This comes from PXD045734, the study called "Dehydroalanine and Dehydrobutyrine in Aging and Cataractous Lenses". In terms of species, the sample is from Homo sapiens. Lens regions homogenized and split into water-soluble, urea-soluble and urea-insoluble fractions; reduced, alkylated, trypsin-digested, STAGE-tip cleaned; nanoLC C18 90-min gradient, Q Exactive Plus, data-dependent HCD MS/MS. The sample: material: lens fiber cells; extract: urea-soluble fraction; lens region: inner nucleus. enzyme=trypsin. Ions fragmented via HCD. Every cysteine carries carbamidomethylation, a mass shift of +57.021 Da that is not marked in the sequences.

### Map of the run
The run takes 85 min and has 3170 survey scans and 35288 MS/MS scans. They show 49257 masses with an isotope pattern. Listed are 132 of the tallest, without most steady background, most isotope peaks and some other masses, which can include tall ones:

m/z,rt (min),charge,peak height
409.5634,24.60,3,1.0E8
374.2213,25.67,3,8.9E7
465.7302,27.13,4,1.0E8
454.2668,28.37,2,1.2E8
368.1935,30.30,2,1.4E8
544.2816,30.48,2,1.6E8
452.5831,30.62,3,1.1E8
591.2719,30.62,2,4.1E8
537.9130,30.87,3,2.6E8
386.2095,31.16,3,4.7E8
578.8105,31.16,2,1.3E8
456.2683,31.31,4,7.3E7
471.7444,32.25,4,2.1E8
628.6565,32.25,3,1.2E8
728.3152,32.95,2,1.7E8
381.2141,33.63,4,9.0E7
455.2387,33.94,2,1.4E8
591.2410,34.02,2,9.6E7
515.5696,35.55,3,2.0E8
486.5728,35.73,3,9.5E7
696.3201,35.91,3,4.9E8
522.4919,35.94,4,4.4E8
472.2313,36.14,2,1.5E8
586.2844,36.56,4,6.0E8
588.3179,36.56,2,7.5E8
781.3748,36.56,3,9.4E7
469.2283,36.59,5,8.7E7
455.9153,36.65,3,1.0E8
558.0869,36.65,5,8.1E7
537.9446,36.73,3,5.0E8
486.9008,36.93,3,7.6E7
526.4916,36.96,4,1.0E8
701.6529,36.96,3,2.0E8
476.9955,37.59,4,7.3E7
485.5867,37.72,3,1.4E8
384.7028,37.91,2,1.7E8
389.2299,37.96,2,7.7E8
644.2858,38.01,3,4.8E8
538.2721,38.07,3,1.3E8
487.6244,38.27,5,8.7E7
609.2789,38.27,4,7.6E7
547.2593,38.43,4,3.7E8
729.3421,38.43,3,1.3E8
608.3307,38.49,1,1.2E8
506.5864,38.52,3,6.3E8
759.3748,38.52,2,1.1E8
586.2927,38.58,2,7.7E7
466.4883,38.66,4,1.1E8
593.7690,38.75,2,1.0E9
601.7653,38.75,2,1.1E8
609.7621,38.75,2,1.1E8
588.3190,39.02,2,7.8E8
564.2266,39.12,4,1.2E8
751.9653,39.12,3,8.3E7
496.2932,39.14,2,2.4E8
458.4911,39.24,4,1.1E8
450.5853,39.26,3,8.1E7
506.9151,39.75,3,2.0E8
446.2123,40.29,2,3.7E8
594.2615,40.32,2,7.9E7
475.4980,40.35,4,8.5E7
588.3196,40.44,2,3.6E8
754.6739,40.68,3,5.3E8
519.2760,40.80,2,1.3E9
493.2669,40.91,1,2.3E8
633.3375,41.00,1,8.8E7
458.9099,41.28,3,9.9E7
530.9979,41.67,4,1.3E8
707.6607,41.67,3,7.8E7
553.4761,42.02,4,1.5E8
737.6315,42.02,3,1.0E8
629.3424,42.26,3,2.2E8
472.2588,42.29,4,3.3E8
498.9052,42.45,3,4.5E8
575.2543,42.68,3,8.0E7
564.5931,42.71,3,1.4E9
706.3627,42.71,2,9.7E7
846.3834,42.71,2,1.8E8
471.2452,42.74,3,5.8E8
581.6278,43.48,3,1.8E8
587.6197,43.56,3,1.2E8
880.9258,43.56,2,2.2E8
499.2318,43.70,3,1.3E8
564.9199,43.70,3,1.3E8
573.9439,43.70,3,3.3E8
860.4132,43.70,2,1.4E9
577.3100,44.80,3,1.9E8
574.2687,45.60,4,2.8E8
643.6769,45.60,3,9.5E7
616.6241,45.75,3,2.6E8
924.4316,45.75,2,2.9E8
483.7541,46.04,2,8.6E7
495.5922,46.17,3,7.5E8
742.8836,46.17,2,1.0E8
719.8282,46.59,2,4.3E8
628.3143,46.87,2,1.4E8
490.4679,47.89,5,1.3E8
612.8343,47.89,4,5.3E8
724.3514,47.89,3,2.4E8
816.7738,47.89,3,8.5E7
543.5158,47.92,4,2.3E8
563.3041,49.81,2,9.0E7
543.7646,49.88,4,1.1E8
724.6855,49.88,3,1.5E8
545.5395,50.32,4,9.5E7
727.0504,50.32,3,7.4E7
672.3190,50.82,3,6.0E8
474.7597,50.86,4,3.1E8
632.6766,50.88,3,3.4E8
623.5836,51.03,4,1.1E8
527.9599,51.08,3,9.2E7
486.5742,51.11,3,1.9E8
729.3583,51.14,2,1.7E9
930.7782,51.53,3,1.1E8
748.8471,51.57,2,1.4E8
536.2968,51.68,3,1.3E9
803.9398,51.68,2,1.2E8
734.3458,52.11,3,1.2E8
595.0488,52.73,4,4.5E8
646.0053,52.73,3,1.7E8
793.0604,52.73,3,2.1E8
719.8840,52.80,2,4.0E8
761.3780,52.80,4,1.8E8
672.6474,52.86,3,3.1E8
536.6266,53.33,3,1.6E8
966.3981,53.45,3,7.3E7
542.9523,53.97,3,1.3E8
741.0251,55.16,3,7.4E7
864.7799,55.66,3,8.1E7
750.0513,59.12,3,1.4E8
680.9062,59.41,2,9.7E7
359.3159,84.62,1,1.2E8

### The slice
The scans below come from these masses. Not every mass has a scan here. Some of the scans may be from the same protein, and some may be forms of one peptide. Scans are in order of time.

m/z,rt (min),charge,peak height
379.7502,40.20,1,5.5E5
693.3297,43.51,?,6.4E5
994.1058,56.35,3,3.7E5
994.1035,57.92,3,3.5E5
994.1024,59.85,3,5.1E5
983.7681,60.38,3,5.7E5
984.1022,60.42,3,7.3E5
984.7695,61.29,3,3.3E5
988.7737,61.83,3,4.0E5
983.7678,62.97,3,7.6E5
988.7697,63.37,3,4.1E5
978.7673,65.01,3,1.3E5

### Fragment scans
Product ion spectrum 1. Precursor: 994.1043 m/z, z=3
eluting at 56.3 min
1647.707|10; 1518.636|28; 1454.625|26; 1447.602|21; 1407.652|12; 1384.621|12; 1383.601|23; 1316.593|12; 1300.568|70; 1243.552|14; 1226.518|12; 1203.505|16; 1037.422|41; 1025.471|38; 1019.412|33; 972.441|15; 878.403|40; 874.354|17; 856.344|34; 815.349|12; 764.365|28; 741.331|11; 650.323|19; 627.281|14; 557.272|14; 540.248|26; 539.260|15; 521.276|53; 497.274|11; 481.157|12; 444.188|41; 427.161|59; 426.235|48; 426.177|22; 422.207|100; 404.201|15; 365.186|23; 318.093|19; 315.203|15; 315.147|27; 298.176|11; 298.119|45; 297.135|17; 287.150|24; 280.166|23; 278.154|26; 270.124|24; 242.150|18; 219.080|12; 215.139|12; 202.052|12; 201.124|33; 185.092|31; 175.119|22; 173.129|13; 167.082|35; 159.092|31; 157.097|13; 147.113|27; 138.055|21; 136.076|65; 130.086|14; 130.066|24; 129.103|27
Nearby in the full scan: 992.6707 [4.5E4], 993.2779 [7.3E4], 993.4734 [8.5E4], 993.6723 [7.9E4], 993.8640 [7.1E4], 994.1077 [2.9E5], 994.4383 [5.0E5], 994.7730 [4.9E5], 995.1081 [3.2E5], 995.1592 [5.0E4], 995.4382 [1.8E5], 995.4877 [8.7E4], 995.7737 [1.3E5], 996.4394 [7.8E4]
Best candidate: QWEISDDYPSLQAM[+15.9949]GW[+31.9898]FNNEVGSMK (very likely)
Labelled peaks: 422.21 (y(4)) | 1300.57 (y(11)) | 136.08 (imm Y) | 427.16 (b(3)-NH3) | 521.28 (y(5)) | 426.24 (PSLQ internal) | 298.12 (b(2)-NH3) | 444.19 (b(3)) | 1037.42 (b(8)) | 878.40 (y(8)) | 1025.47 (y(9)) | 167.08 (PS-H2O internal) | 856.34 (b(7)-H2O) | 1019.41 (b(8)-H2O) | 201.12 (IS internal) | 159.09 (imm W) | 185.09 (PS internal) | 764.37 (y(7)) | 1518.64 (y(13)) | 147.11 (y(1)) | 129.10 (y(1)-H2O) | 315.15 (b(2)) | 278.15 (y(2)) | 540.25 (b(4)-NH3) | 287.15 (a(2)) | 280.17 (PSL-H2O internal) | 1383.60 (y(12)-CH4SO) | 365.19 (y(3)) | 426.18 (b(3)-H2O) | 1447.60 (y(12)) | 650.32 (y(6)) | 318.09 (SDD internal) | 242.15 (LQ internal) | 874.35 (b(7)) | 297.14 (b(2)-H2O) | 1203.51 (b(10)-H2O) | 539.26 (b(4)-H2O) | 404.20 (y(4)-H2O) | 972.44 (y(17)(2+)) | 130.09 (y(1)-NH3) | 627.28 (b(5)-NH3) | 557.27 (b(4)) | 1243.55 (y(10)) | 157.10 (VG internal) | 173.13 (IS-CO internal) | 481.16 (SDDY internal) | 1226.52 (y(10)-NH3) | 219.08 (AM[+15.9949] internal) | 1316.59 (b(11)-H2O) | 298.18 (PSL internal) | 497.27 (PSLQA internal)

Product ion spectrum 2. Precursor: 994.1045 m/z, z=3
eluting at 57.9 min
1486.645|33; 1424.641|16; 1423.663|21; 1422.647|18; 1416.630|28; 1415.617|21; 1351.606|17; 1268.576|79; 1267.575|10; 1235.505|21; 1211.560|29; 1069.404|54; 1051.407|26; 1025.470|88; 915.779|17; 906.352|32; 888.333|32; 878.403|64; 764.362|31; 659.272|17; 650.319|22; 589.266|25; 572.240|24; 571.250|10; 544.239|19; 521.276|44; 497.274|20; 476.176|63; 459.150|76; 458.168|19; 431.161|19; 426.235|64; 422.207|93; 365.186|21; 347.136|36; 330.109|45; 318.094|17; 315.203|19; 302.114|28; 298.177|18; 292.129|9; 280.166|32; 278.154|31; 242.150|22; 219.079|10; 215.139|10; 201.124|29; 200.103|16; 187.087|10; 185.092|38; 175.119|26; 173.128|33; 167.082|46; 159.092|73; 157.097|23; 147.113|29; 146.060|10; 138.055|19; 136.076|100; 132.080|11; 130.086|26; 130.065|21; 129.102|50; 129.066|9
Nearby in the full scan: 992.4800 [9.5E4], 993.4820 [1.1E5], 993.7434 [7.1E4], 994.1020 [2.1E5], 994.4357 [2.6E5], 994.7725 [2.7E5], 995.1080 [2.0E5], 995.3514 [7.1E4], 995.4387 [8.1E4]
Same precursor as scan 1, but 2 min later. A modification may sit on another residue here, which would move the fragments between the two sites. The peaks in common include that scan's y(2), y(3), y(4), y(5), y(6), y(7), y(8) and y(9).
Best candidate: QW[+31.9898]EISDDYPSLQAM[+15.9949]GWFNNEVGSMK (very likely)
Labelled peaks: 136.08 (imm Y) | 422.21 (y(4)) | 1025.47 (y(9)) | 1268.58 (y(11)) | 459.15 (b(3)-NH3) | 159.09 (imm W) | 426.24 (PSLQ internal) | 878.40 (y(8)) | 476.18 (b(3)) | 1069.40 (b(8)) | 129.10 (y(1)-H2O) | 167.08 (PS-H2O internal) | 330.11 (b(2)-NH3) | 521.28 (y(5)) | 185.09 (PS internal) | 347.14 (b(2)) | 173.13 (IS-CO internal) | 1486.65 (y(13)) | 888.33 (b(7)-H2O) | 280.17 (PSL-H2O internal) | 906.35 (b(7)) | 764.36 (y(7)) | 278.15 (y(2)) | 201.12 (IS internal) | 1211.56 (y(10)) | 147.11 (y(1)) | 1416.63 (y(12) iso1) | 130.09 (y(1)-NH3) | 1051.41 (b(8)-H2O) | 589.27 (b(4)) | 572.24 (b(4)-NH3) | 157.10 (VG internal) | 242.15 (LQ internal) | 650.32 (y(6)) | 365.19 (y(3)) | 1415.62 (y(12)) | 497.27 (PSLQA internal) | 458.17 (b(3)-H2O) | 298.18 (PSL internal) | 1422.65 (y(13)-CH4SO) | 1351.61 (y(12)-CH4SO) | 318.09 (SDD internal) | 659.27 (b(5)-NH3) | 200.10 (QA internal) | 219.08 (AM[+15.9949] internal) | 571.25 (b(4)-H2O)

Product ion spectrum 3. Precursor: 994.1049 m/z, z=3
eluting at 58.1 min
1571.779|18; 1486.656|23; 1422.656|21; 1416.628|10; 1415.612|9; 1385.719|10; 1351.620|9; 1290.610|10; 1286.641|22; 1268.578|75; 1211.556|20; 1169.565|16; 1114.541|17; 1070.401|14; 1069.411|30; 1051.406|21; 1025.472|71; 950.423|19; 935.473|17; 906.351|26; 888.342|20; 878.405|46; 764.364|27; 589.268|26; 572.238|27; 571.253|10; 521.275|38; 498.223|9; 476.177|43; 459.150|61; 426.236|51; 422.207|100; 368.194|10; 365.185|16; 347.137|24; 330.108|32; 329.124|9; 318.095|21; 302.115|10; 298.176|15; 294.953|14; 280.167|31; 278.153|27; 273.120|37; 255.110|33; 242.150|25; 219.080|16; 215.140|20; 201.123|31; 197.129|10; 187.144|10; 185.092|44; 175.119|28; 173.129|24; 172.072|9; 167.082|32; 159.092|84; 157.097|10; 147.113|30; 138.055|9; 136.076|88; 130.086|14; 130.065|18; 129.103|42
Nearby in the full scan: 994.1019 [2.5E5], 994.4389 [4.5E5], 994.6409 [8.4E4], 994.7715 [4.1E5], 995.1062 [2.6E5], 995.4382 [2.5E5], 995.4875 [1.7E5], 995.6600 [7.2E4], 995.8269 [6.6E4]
Same precursor as scan 2 and at about the same time. Recurring here: scan 2's y(5), y(7), y(8), y(9), y(10), y(11), y(12) and y(13).
Best candidate: QW[+31.9898]EISDDYPSLQAM[+15.9949]GWFNNEVGSMK (very likely)
Labelled peaks: 422.21 (y(4)) | 136.08 (imm Y) | 159.09 (imm W) | 1268.58 (y(11)) | 1025.47 (y(9)) | 459.15 (b(3)-NH3) | 426.24 (PSLQ internal) | 878.41 (y(8)) | 185.09 (PS internal) | 476.18 (b(3)) | 129.10 (y(1)-H2O) | 521.28 (y(5)) | 167.08 (PS-H2O internal) | 330.11 (b(2)-NH3) | 280.17 (PSL-H2O internal) | 201.12 (IS internal) | 1069.41 (b(8)) | 147.11 (y(1)) | 278.15 (y(2)) | 764.36 (y(7)) | 572.24 (b(4)-NH3) | 589.27 (b(4)) | 906.35 (b(7)) | 242.15 (LQ internal) | 347.14 (b(2)) | 173.13 (IS-CO internal) | 1486.66 (y(13)) | 318.10 (SDD internal) | 1051.41 (b(8)-H2O) | 1422.66 (y(13)-CH4SO) | 888.34 (b(7)-H2O) | 1211.56 (y(10)) | 365.19 (y(3)) | 219.08 (AM[+15.9949] internal) | 298.18 (PSL internal) | 130.09 (y(1)-NH3) | 571.25 (b(4)-H2O) | 157.10 (VG internal) | 1351.62 (y(12)-CH4SO) | 1415.61 (y(12)) | 329.12 (b(2)-H2O)

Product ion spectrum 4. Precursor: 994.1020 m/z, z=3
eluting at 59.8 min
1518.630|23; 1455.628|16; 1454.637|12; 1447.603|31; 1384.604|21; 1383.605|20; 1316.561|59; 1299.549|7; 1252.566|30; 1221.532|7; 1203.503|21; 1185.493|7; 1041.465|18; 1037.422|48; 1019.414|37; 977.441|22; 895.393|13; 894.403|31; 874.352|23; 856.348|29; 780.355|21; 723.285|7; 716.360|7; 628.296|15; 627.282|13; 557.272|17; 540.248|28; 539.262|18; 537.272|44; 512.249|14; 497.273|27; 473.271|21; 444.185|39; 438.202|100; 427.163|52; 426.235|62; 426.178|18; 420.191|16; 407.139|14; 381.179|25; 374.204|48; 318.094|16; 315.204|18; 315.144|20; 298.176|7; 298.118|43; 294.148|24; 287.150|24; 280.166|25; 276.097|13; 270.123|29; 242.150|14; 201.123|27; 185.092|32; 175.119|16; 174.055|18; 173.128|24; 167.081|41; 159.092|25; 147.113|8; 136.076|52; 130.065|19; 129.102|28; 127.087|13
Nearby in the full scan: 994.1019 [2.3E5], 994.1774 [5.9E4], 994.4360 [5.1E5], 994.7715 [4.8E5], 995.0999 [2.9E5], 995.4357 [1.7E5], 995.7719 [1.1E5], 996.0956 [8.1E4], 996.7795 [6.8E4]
The same precursor as scan 1, but 3 min later. A modification may sit on another residue here, which would move the fragments between the two sites. The peaks in common include scan 1's b(2), b(3), b(4), b(7), b(8), y(1), y(12) and y(13).
Best candidate: QWEISDDYPSLQAMGW[+31.9898]FNNEVGSM[+15.9949]K (very likely)
Labelled peaks: 438.20 (y(4)) | 426.24 (PSLQ internal) | 1316.56 (y(11)) | 136.08 (imm Y) | 427.16 (b(3)-NH3) | 374.20 (y(4)-CH4SO) | 1037.42 (b(8)) | 537.27 (y(5)) | 298.12 (b(2)-NH3) | 167.08 (PS-H2O internal) | 444.19 (b(3)) | 1019.41 (b(8)-H2O) | 185.09 (PS internal) | 894.40 (y(8)) | 1447.60 (y(12)) | 1252.57 (y(11)-CH4SO) | 856.35 (b(7)-H2O) | 129.10 (y(1)-H2O) | 540.25 (b(4)-NH3) | 201.12 (IS internal) | 497.27 (PSLQA internal) | 280.17 (PSL-H2O internal) | 381.18 (y(3)) | 159.09 (imm W) | 294.15 (y(2)) | 287.15 (a(2)) | 173.13 (IS-CO internal) | 874.35 (b(7)) | 1518.63 (y(13)) | 473.27 (y(5)-CH4SO) | 1384.60 (y(12)-CH4SO iso1) | 780.36 (y(7)) | 1203.50 (b(10)-H2O) | 1383.61 (y(12)-CH4SO) | 315.14 (b(2)) | 539.26 (b(4)-H2O) | 426.18 (b(3)-H2O) | 1041.47 (y(9)) | 557.27 (b(4)) | 318.09 (SDD internal) | 420.19 (y(4)-H2O) | 242.15 (LQ internal) | 407.14 (MGW[+31.9898] internal) | 627.28 (b(5)-NH3) | 276.10 (GW[+31.9898] internal) | 1454.64 (y(13)-CH4SO) | 147.11 (y(1)) | 716.36 (y(7)-CH4SO) | 298.18 (PSL internal)

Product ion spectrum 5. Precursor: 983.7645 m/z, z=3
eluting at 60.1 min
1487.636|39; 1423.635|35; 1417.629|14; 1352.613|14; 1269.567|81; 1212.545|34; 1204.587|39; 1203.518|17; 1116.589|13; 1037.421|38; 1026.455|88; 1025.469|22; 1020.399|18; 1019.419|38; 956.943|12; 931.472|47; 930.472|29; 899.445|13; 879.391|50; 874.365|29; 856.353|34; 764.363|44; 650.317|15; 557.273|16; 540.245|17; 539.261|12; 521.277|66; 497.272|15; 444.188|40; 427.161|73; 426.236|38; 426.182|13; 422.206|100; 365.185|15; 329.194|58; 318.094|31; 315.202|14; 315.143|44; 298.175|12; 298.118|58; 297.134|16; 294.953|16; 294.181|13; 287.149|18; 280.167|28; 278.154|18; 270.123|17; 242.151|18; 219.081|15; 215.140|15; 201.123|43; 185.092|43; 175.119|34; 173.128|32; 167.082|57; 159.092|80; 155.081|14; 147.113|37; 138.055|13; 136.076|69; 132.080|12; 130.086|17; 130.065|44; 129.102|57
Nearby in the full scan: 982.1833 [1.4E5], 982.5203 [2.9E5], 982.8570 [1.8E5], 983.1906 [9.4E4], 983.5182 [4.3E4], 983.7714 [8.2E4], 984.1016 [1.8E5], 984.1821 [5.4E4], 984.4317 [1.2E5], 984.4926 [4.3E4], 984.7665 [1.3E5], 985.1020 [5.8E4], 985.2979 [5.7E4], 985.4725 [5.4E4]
Compared with scan 4, the neutral mass is about 31.01 Da lighter. Recurring here: scan 4's b(2), b(3), b(4), b(7), b(8) and y(1). Shifted by that mass: scan 4's y(13) to 1487.64.
Best candidate: QWEISDDYPSLQAM[+15.9949]GWFN[+0.9840]NEVGSMK (very likely)
Labelled peaks: 422.21 (y(4)) | 1026.46 (y(9)) | 1269.57 (y(11)) | 159.09 (imm W) | 427.16 (b(3)-NH3) | 136.08 (imm Y) | 521.28 (y(5)) | 298.12 (b(2)-NH3) | 167.08 (PS-H2O internal) | 129.10 (y(1)-H2O) | 879.39 (y(8)) | 764.36 (y(7)) | 315.14 (b(2)) | 185.09 (PS internal) | 201.12 (IS internal) | 444.19 (b(3)) | 1487.64 (y(13)) | 426.24 (PSLQ internal) | 1037.42 (b(8)) | 1019.42 (b(8)-H2O) | 147.11 (y(1)) | 1423.64 (y(13)-CH4SO) | 856.35 (b(7)-H2O) | 1212.55 (y(10)) | 173.13 (IS-CO internal) | 318.09 (SDD internal) | 874.37 (b(7)) | 280.17 (PSL-H2O internal) | 242.15 (LQ internal) | 278.15 (y(2)) | 287.15 (a(2)) | 1020.40 (b(8)-NH3) | 1203.52 (b(10)-H2O) | 130.09 (y(1)-NH3) | 540.25 (b(4)-NH3) | 557.27 (b(4)) | 297.13 (b(2)-H2O) | 497.27 (PSLQA internal) | 219.08 (AM[+15.9949] internal) | 650.32 (y(6)) | 365.19 (y(3)) | 426.18 (b(3)-H2O) | 956.94 (y(17)(2+)) | 298.18 (PSL internal) | 539.26 (b(4)-H2O)

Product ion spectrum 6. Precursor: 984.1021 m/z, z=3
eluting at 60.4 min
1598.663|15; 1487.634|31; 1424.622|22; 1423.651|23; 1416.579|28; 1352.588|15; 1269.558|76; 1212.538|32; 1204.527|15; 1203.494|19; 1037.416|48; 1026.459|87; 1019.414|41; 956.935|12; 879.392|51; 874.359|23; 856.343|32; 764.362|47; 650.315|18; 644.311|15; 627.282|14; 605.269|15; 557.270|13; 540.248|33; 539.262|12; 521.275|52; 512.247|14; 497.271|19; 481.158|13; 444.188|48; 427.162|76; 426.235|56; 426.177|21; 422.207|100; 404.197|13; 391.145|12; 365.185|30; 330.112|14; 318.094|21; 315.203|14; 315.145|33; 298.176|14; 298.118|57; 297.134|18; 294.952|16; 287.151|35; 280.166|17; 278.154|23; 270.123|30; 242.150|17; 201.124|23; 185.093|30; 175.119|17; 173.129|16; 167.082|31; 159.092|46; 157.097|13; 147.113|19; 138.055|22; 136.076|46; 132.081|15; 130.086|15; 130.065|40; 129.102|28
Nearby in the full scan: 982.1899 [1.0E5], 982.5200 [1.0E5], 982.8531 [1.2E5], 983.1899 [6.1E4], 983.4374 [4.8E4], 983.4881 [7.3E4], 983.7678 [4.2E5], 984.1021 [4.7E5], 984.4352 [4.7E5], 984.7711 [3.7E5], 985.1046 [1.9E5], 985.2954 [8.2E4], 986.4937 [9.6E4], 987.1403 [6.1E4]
Best candidate: QWEISDDYPSLQAM[+15.9949]GWFN[+0.9840]NEVGSMK via the M+1 peak (very likely)
Labelled peaks: 422.21 (y(4)) | 1026.46 (y(9)) | 427.16 (b(3)-NH3) | 1269.56 (y(11)) | 298.12 (b(2)-NH3) | 426.24 (PSLQ internal) | 521.28 (y(5)) | 879.39 (y(8)) | 444.19 (b(3)) | 1037.42 (b(8)) | 764.36 (y(7)) | 159.09 (imm W) | 136.08 (imm Y) | 1019.41 (b(8)-H2O) | 287.15 (a(2)) | 540.25 (b(4)-NH3) | 315.15 (b(2)) | 856.34 (b(7)-H2O) | 1212.54 (y(10)) | 1487.63 (y(13)) | 167.08 (PS-H2O internal) | 365.19 (y(3)) | 185.09 (PS internal) | 129.10 (y(1)-H2O) | 1416.58 (y(12)) | 874.36 (b(7)) | 201.12 (IS internal) | 278.15 (y(2)) | 426.18 (b(3)-H2O) | 318.09 (SDD internal) | 147.11 (y(1)) | 1203.49 (b(10)-H2O) | 497.27 (PSLQA internal) | 297.13 (b(2)-H2O) | 650.32 (y(6)) | 280.17 (PSL-H2O internal) | 242.15 (LQ internal) | 173.13 (IS-CO internal) | 644.31 (b(5)) | 1352.59 (y(12)-CH4SO) | 130.09 (y(1)-NH3) | 1598.66 (y(14)-NH3) | 298.18 (PSL internal) | 627.28 (b(5)-NH3) | 404.20 (y(4)-H2O) | 157.10 (VG internal) | 481.16 (SDDY internal) | 557.27 (b(4)) | 539.26 (b(4)-H2O) | 391.15 (M[+15.9949]GW internal) | 956.94 (y(17)(2+))

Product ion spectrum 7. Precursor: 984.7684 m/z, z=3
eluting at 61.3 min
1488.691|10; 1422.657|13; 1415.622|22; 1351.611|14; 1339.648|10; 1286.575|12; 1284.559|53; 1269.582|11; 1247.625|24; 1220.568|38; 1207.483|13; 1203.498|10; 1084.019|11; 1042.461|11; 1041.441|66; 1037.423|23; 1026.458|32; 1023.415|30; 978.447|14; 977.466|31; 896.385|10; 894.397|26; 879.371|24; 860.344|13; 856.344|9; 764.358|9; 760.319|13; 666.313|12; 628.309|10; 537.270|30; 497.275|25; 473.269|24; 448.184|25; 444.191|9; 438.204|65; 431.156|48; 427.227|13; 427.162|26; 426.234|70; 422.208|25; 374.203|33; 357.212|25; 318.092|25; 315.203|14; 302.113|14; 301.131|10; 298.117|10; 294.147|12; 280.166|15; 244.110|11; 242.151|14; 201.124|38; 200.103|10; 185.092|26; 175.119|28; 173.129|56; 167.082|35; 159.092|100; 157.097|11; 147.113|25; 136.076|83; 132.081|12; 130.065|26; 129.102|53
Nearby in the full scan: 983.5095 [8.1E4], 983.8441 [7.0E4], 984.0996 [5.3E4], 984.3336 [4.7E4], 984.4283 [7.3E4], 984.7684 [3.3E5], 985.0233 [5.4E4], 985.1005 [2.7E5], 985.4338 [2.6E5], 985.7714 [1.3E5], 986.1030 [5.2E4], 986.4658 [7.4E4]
Best candidate: QW[+3.9949]EISDDYPSLQAMGWFNNEVGSM[+15.9949]K (long shot)
Labelled peaks: 159.09 (imm W) | 136.08 (imm Y) | 426.23 (PSLQ internal) | 438.20 (y(4)) | 1284.56 (y(11)) | 129.10 (y(1)-H2O) | 431.16 (b(3)-NH3) | 1220.57 (y(11)-CH4SO) | 374.20 (y(4)-CH4SO) | 977.47 (y(9)-CH4SO) | 1023.42 (b(8)-H2O) | 537.27 (y(5)) | 894.40 (y(8)) | 497.28 (PSLQA internal) | 448.18 (b(3)) | 147.11 (y(1)) | 318.09 (SDD internal) | 473.27 (y(5)-CH4SO) | 1415.62 (y(12)) | 302.11 (b(2)-NH3) | 1351.61 (y(12)-CH4SO) | 860.34 (b(7)-H2O) | 1207.48 (b(10)-H2O) | 666.31 (y(6)) | 294.15 (y(2)) | 628.31 (PSLQAM internal) | 301.13 (b(2)-H2O)

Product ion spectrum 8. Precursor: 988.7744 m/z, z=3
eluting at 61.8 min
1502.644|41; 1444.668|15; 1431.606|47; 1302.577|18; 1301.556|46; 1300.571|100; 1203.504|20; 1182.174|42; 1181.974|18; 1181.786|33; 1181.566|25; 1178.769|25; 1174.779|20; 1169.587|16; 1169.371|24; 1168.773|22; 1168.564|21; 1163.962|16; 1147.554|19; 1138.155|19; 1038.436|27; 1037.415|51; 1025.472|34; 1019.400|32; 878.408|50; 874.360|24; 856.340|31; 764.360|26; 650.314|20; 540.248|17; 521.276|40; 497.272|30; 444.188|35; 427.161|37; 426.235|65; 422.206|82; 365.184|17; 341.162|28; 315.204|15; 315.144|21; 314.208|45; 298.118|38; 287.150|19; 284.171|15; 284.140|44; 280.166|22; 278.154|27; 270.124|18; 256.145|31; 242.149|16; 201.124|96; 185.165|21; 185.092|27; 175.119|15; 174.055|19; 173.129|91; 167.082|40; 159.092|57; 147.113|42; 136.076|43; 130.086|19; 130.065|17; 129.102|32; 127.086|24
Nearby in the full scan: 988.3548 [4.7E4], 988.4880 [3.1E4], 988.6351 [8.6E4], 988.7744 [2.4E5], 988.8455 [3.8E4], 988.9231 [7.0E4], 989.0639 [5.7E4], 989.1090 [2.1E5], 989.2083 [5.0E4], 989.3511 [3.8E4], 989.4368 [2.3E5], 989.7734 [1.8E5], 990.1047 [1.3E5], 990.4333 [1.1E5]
Compared with scan 4, this peptide measures about 15.98 Da lighter. Recurring here: scan 4's b(2), b(3), b(7), b(8) and y(1). Shifted by that mass: that scan's y(5) to 521.28, y(7) to 764.36, y(8) to 878.41, y(9) to 1025.47, y(11) to 1300.57.
Best candidate: QWEISDDYPSLQAMGW[+31.9898]FNNEVGSMK (very likely)
Labelled peaks: 1300.57 (y(11)) | 201.12 (IS internal) | 173.13 (IS-CO internal) | 422.21 (y(4)) | 426.24 (PSLQ internal) | 159.09 (imm W) | 1037.42 (b(8)) | 878.41 (y(8)) | 1431.61 (y(12)) | 136.08 (imm Y) | 147.11 (y(1)) | 1502.64 (y(13)) | 167.08 (PS-H2O internal) | 521.28 (y(5)) | 298.12 (b(2)-NH3) | 427.16 (b(3)-NH3) | 444.19 (b(3)) | 1025.47 (y(9)) | 1019.40 (b(8)-H2O) | 129.10 (y(1)-H2O) | 856.34 (b(7)-H2O) | 497.27 (PSLQA internal) | 185.09 (PS internal) | 278.15 (y(2)) | 764.36 (y(7)) | 874.36 (b(7)) | 315.14 (b(2)) | 650.31 (y(6)) | 1203.50 (b(10)-H2O) | 287.15 (a(2)) | 130.09 (y(1)-NH3) | 540.25 (b(4)-NH3) | 365.18 (y(3)) | 242.15 (LQ internal)

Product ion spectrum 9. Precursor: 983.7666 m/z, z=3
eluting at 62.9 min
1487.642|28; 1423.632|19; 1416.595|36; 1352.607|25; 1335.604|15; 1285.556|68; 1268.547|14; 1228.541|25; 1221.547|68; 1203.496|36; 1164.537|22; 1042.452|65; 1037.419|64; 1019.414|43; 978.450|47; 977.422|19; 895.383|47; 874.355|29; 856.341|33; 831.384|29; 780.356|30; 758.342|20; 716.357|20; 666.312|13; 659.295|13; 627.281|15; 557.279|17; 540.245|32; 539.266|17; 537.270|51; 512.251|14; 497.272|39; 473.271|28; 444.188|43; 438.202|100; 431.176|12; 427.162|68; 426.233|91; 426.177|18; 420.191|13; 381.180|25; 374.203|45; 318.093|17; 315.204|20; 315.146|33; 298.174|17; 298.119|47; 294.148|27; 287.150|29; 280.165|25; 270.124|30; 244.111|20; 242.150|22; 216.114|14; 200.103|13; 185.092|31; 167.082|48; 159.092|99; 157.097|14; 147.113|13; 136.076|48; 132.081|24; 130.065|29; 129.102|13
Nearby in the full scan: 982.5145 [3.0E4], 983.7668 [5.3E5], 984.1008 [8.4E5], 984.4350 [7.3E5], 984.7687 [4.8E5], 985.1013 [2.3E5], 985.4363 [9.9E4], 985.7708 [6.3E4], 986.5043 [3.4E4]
Same precursor as scan 5, but 3 min later. A modification may sit on another residue here, which would move the fragments between the two sites. The peaks in common include scan 5's b(2), b(3), b(4), b(7), b(8), y(1) and y(13).
Best candidate: QWEISDDYPSLQAMGWFN[+0.9840]NEVGSM[+15.9949]K (very likely)
Labelled peaks: 438.20 (y(4)) | 159.09 (imm W) | 426.23 (PSLQ internal) | 1221.55 (y(11)-CH4SO) | 1285.56 (y(11)) | 427.16 (b(3)-NH3) | 1042.45 (y(9)) | 1037.42 (b(8)) | 537.27 (y(5)) | 136.08 (imm Y) | 167.08 (PS-H2O internal) | 978.45 (y(9)-CH4SO) | 298.12 (b(2)-NH3) | 895.38 (y(8)) | 374.20 (y(4)-CH4SO) | 1019.41 (b(8)-H2O) | 444.19 (b(3)) | 497.27 (PSLQA internal) | 1416.60 (y(12)) | 1203.50 (b(10)-H2O) | 856.34 (b(7)-H2O) | 315.15 (b(2)) | 540.25 (b(4)-NH3) | 185.09 (PS internal) | 780.36 (y(7)) | 287.15 (a(2)) | 831.38 (y(8)-CH4SO) | 874.36 (b(7)) | 473.27 (y(5)-CH4SO) | 1487.64 (y(13)) | 294.15 (y(2)) | 1228.54 (y(10)) | 280.17 (PSL-H2O internal) | 381.18 (y(3)) | 1164.54 (y(10)-CH4SO) | 242.15 (LQ internal) | 716.36 (y(7)-CH4SO) | 1423.63 (y(13)-CH4SO) | 426.18 (b(3)-H2O) | 539.27 (b(4)-H2O) | 557.28 (b(4)) | 318.09 (SDD internal) | 298.17 (PSL internal) | 627.28 (b(5)-NH3) | 157.10 (VG internal) | 200.10 (QA internal) | 147.11 (y(1)) | 420.19 (y(4)-H2O) | 666.31 (y(6)) | 129.10 (y(1)-H2O) | 431.18 (ISDD internal)

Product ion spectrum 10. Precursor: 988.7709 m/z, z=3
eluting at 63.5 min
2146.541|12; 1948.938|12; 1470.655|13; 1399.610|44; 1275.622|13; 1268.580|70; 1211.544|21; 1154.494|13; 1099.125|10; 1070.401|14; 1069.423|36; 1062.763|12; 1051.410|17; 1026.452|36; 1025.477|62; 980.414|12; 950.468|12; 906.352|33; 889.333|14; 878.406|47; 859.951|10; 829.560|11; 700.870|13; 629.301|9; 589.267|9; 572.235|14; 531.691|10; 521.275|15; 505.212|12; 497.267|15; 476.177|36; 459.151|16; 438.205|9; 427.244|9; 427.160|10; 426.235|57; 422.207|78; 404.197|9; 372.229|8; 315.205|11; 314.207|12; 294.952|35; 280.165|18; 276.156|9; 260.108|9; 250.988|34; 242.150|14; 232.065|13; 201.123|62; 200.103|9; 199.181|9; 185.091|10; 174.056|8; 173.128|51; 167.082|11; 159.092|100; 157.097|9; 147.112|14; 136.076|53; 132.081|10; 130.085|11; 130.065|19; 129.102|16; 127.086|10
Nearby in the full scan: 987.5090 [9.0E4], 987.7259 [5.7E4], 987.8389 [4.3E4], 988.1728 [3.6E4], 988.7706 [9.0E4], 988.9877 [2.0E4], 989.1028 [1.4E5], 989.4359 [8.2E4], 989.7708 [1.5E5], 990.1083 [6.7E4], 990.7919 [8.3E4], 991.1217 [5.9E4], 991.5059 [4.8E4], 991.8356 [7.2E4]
The same precursor as scan 8, but 2 min later. A modification may sit on another residue here, which would move the fragments between the two sites. Shared peaks include that scan's y(1), y(4), y(5), y(8) and y(9).
Best candidate: QW[+31.9898]EISDDYPSLQAMGWFNNEVGSMK (very likely)
Labelled peaks: 159.09 (imm W) | 422.21 (y(4)) | 1268.58 (y(11)) | 1025.48 (y(9)) | 201.12 (IS internal) | 426.24 (PSLQ internal) | 136.08 (imm Y) | 173.13 (IS-CO internal) | 878.41 (y(8)) | 1399.61 (y(12)) | 1069.42 (b(8)) | 476.18 (b(3)) | 906.35 (b(7)) | 1211.54 (y(10)) | 1051.41 (b(8)-H2O) | 459.15 (b(3)-NH3) | 129.10 (y(1)-H2O) | 521.28 (y(5)) | 572.24 (b(4)-NH3) | 242.15 (LQ internal) | 889.33 (b(7)-NH3) | 147.11 (y(1)) | 1470.66 (y(13)) | 167.08 (PS-H2O internal) | 130.09 (y(1)-NH3) | 185.09 (PS internal) | 589.27 (b(4)) | 260.11 (AMG internal) | 404.20 (y(4)-H2O) | 157.10 (VG internal) | 200.10 (QA internal)

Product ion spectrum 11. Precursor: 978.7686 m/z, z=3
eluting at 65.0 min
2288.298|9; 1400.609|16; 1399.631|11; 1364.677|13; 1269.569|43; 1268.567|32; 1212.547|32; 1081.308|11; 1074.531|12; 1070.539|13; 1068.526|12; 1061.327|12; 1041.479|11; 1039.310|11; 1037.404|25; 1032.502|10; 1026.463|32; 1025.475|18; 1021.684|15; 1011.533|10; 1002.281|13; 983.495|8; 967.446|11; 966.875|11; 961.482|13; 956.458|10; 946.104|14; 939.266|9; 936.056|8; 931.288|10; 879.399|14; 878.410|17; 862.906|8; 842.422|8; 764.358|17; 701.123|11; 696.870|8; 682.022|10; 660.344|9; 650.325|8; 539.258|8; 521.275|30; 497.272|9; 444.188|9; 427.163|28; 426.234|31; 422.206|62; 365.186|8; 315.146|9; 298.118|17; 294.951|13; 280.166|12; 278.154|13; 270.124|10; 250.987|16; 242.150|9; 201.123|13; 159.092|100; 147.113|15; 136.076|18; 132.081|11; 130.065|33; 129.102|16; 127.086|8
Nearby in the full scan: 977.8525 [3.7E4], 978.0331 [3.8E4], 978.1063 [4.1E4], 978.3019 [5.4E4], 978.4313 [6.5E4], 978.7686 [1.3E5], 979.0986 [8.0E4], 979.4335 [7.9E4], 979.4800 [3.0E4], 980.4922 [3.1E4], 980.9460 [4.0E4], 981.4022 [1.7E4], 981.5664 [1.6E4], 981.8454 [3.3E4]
Best candidate: QWEISDDYPSLQAMGWFN[+0.9840]NEVGSMK via the M+1 peak (very likely)
Labelled peaks: 159.09 (imm W) | 422.21 (y(4)) | 1269.57 (y(11)) | 1026.46 (y(9)) | 1212.55 (y(10)) | 426.23 (PSLQ internal) | 521.28 (y(5)) | 427.16 (b(3)-NH3) | 1037.40 (b(8)) | 136.08 (imm Y) | 764.36 (y(7)) | 298.12 (b(2)-NH3) | 1400.61 (y(12)) | 129.10 (y(1)-H2O) | 147.11 (y(1)) | 879.40 (y(8)) | 278.15 (y(2)) | 201.12 (IS internal) | 497.27 (PSLQA internal) | 444.19 (b(3)) | 315.15 (b(2)) | 242.15 (LQ internal) | 539.26 (b(4)-H2O) | 365.19 (y(3)) | 650.33 (y(6))

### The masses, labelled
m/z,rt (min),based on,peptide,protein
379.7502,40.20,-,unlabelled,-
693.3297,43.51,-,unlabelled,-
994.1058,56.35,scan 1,QWEISDDYPSLQAM[+15.9949]GW[+31.9898]FNNEVGSMK,CRYBA1
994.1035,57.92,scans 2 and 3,QW[+31.9898]EISDDYPSLQAM[+15.9949]GWFNNEVGSMK,CRYBA1
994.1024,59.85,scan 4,QWEISDDYPSLQAMGW[+31.9898]FNNEVGSM[+15.9949]K,CRYBA1
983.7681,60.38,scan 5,QWEISDDYPSLQAM[+15.9949]GWFN[+0.9840]NEVGSMK,CRYBA1
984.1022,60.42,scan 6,QWEISDDYPSLQAM[+15.9949]GWFN[+0.9840]NEVGSMK via the M+1 peak,CRYBA1
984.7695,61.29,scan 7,QW[+3.9949]EISDDYPSLQAMGWFNNEVGSM[+15.9949]K (only a guess),"CRYBA1, if the peptide is right"
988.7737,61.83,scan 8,QWEISDDYPSLQAMGW[+31.9898]FNNEVGSMK,CRYBA1
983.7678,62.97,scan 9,QWEISDDYPSLQAMGWFN[+0.9840]NEVGSM[+15.9949]K,CRYBA1
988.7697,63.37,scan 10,QW[+31.9898]EISDDYPSLQAMGWFNNEVGSMK,CRYBA1
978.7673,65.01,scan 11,QWEISDDYPSLQAMGWFN[+0.9840]NEVGSMK via the M+1 peak,CRYBA1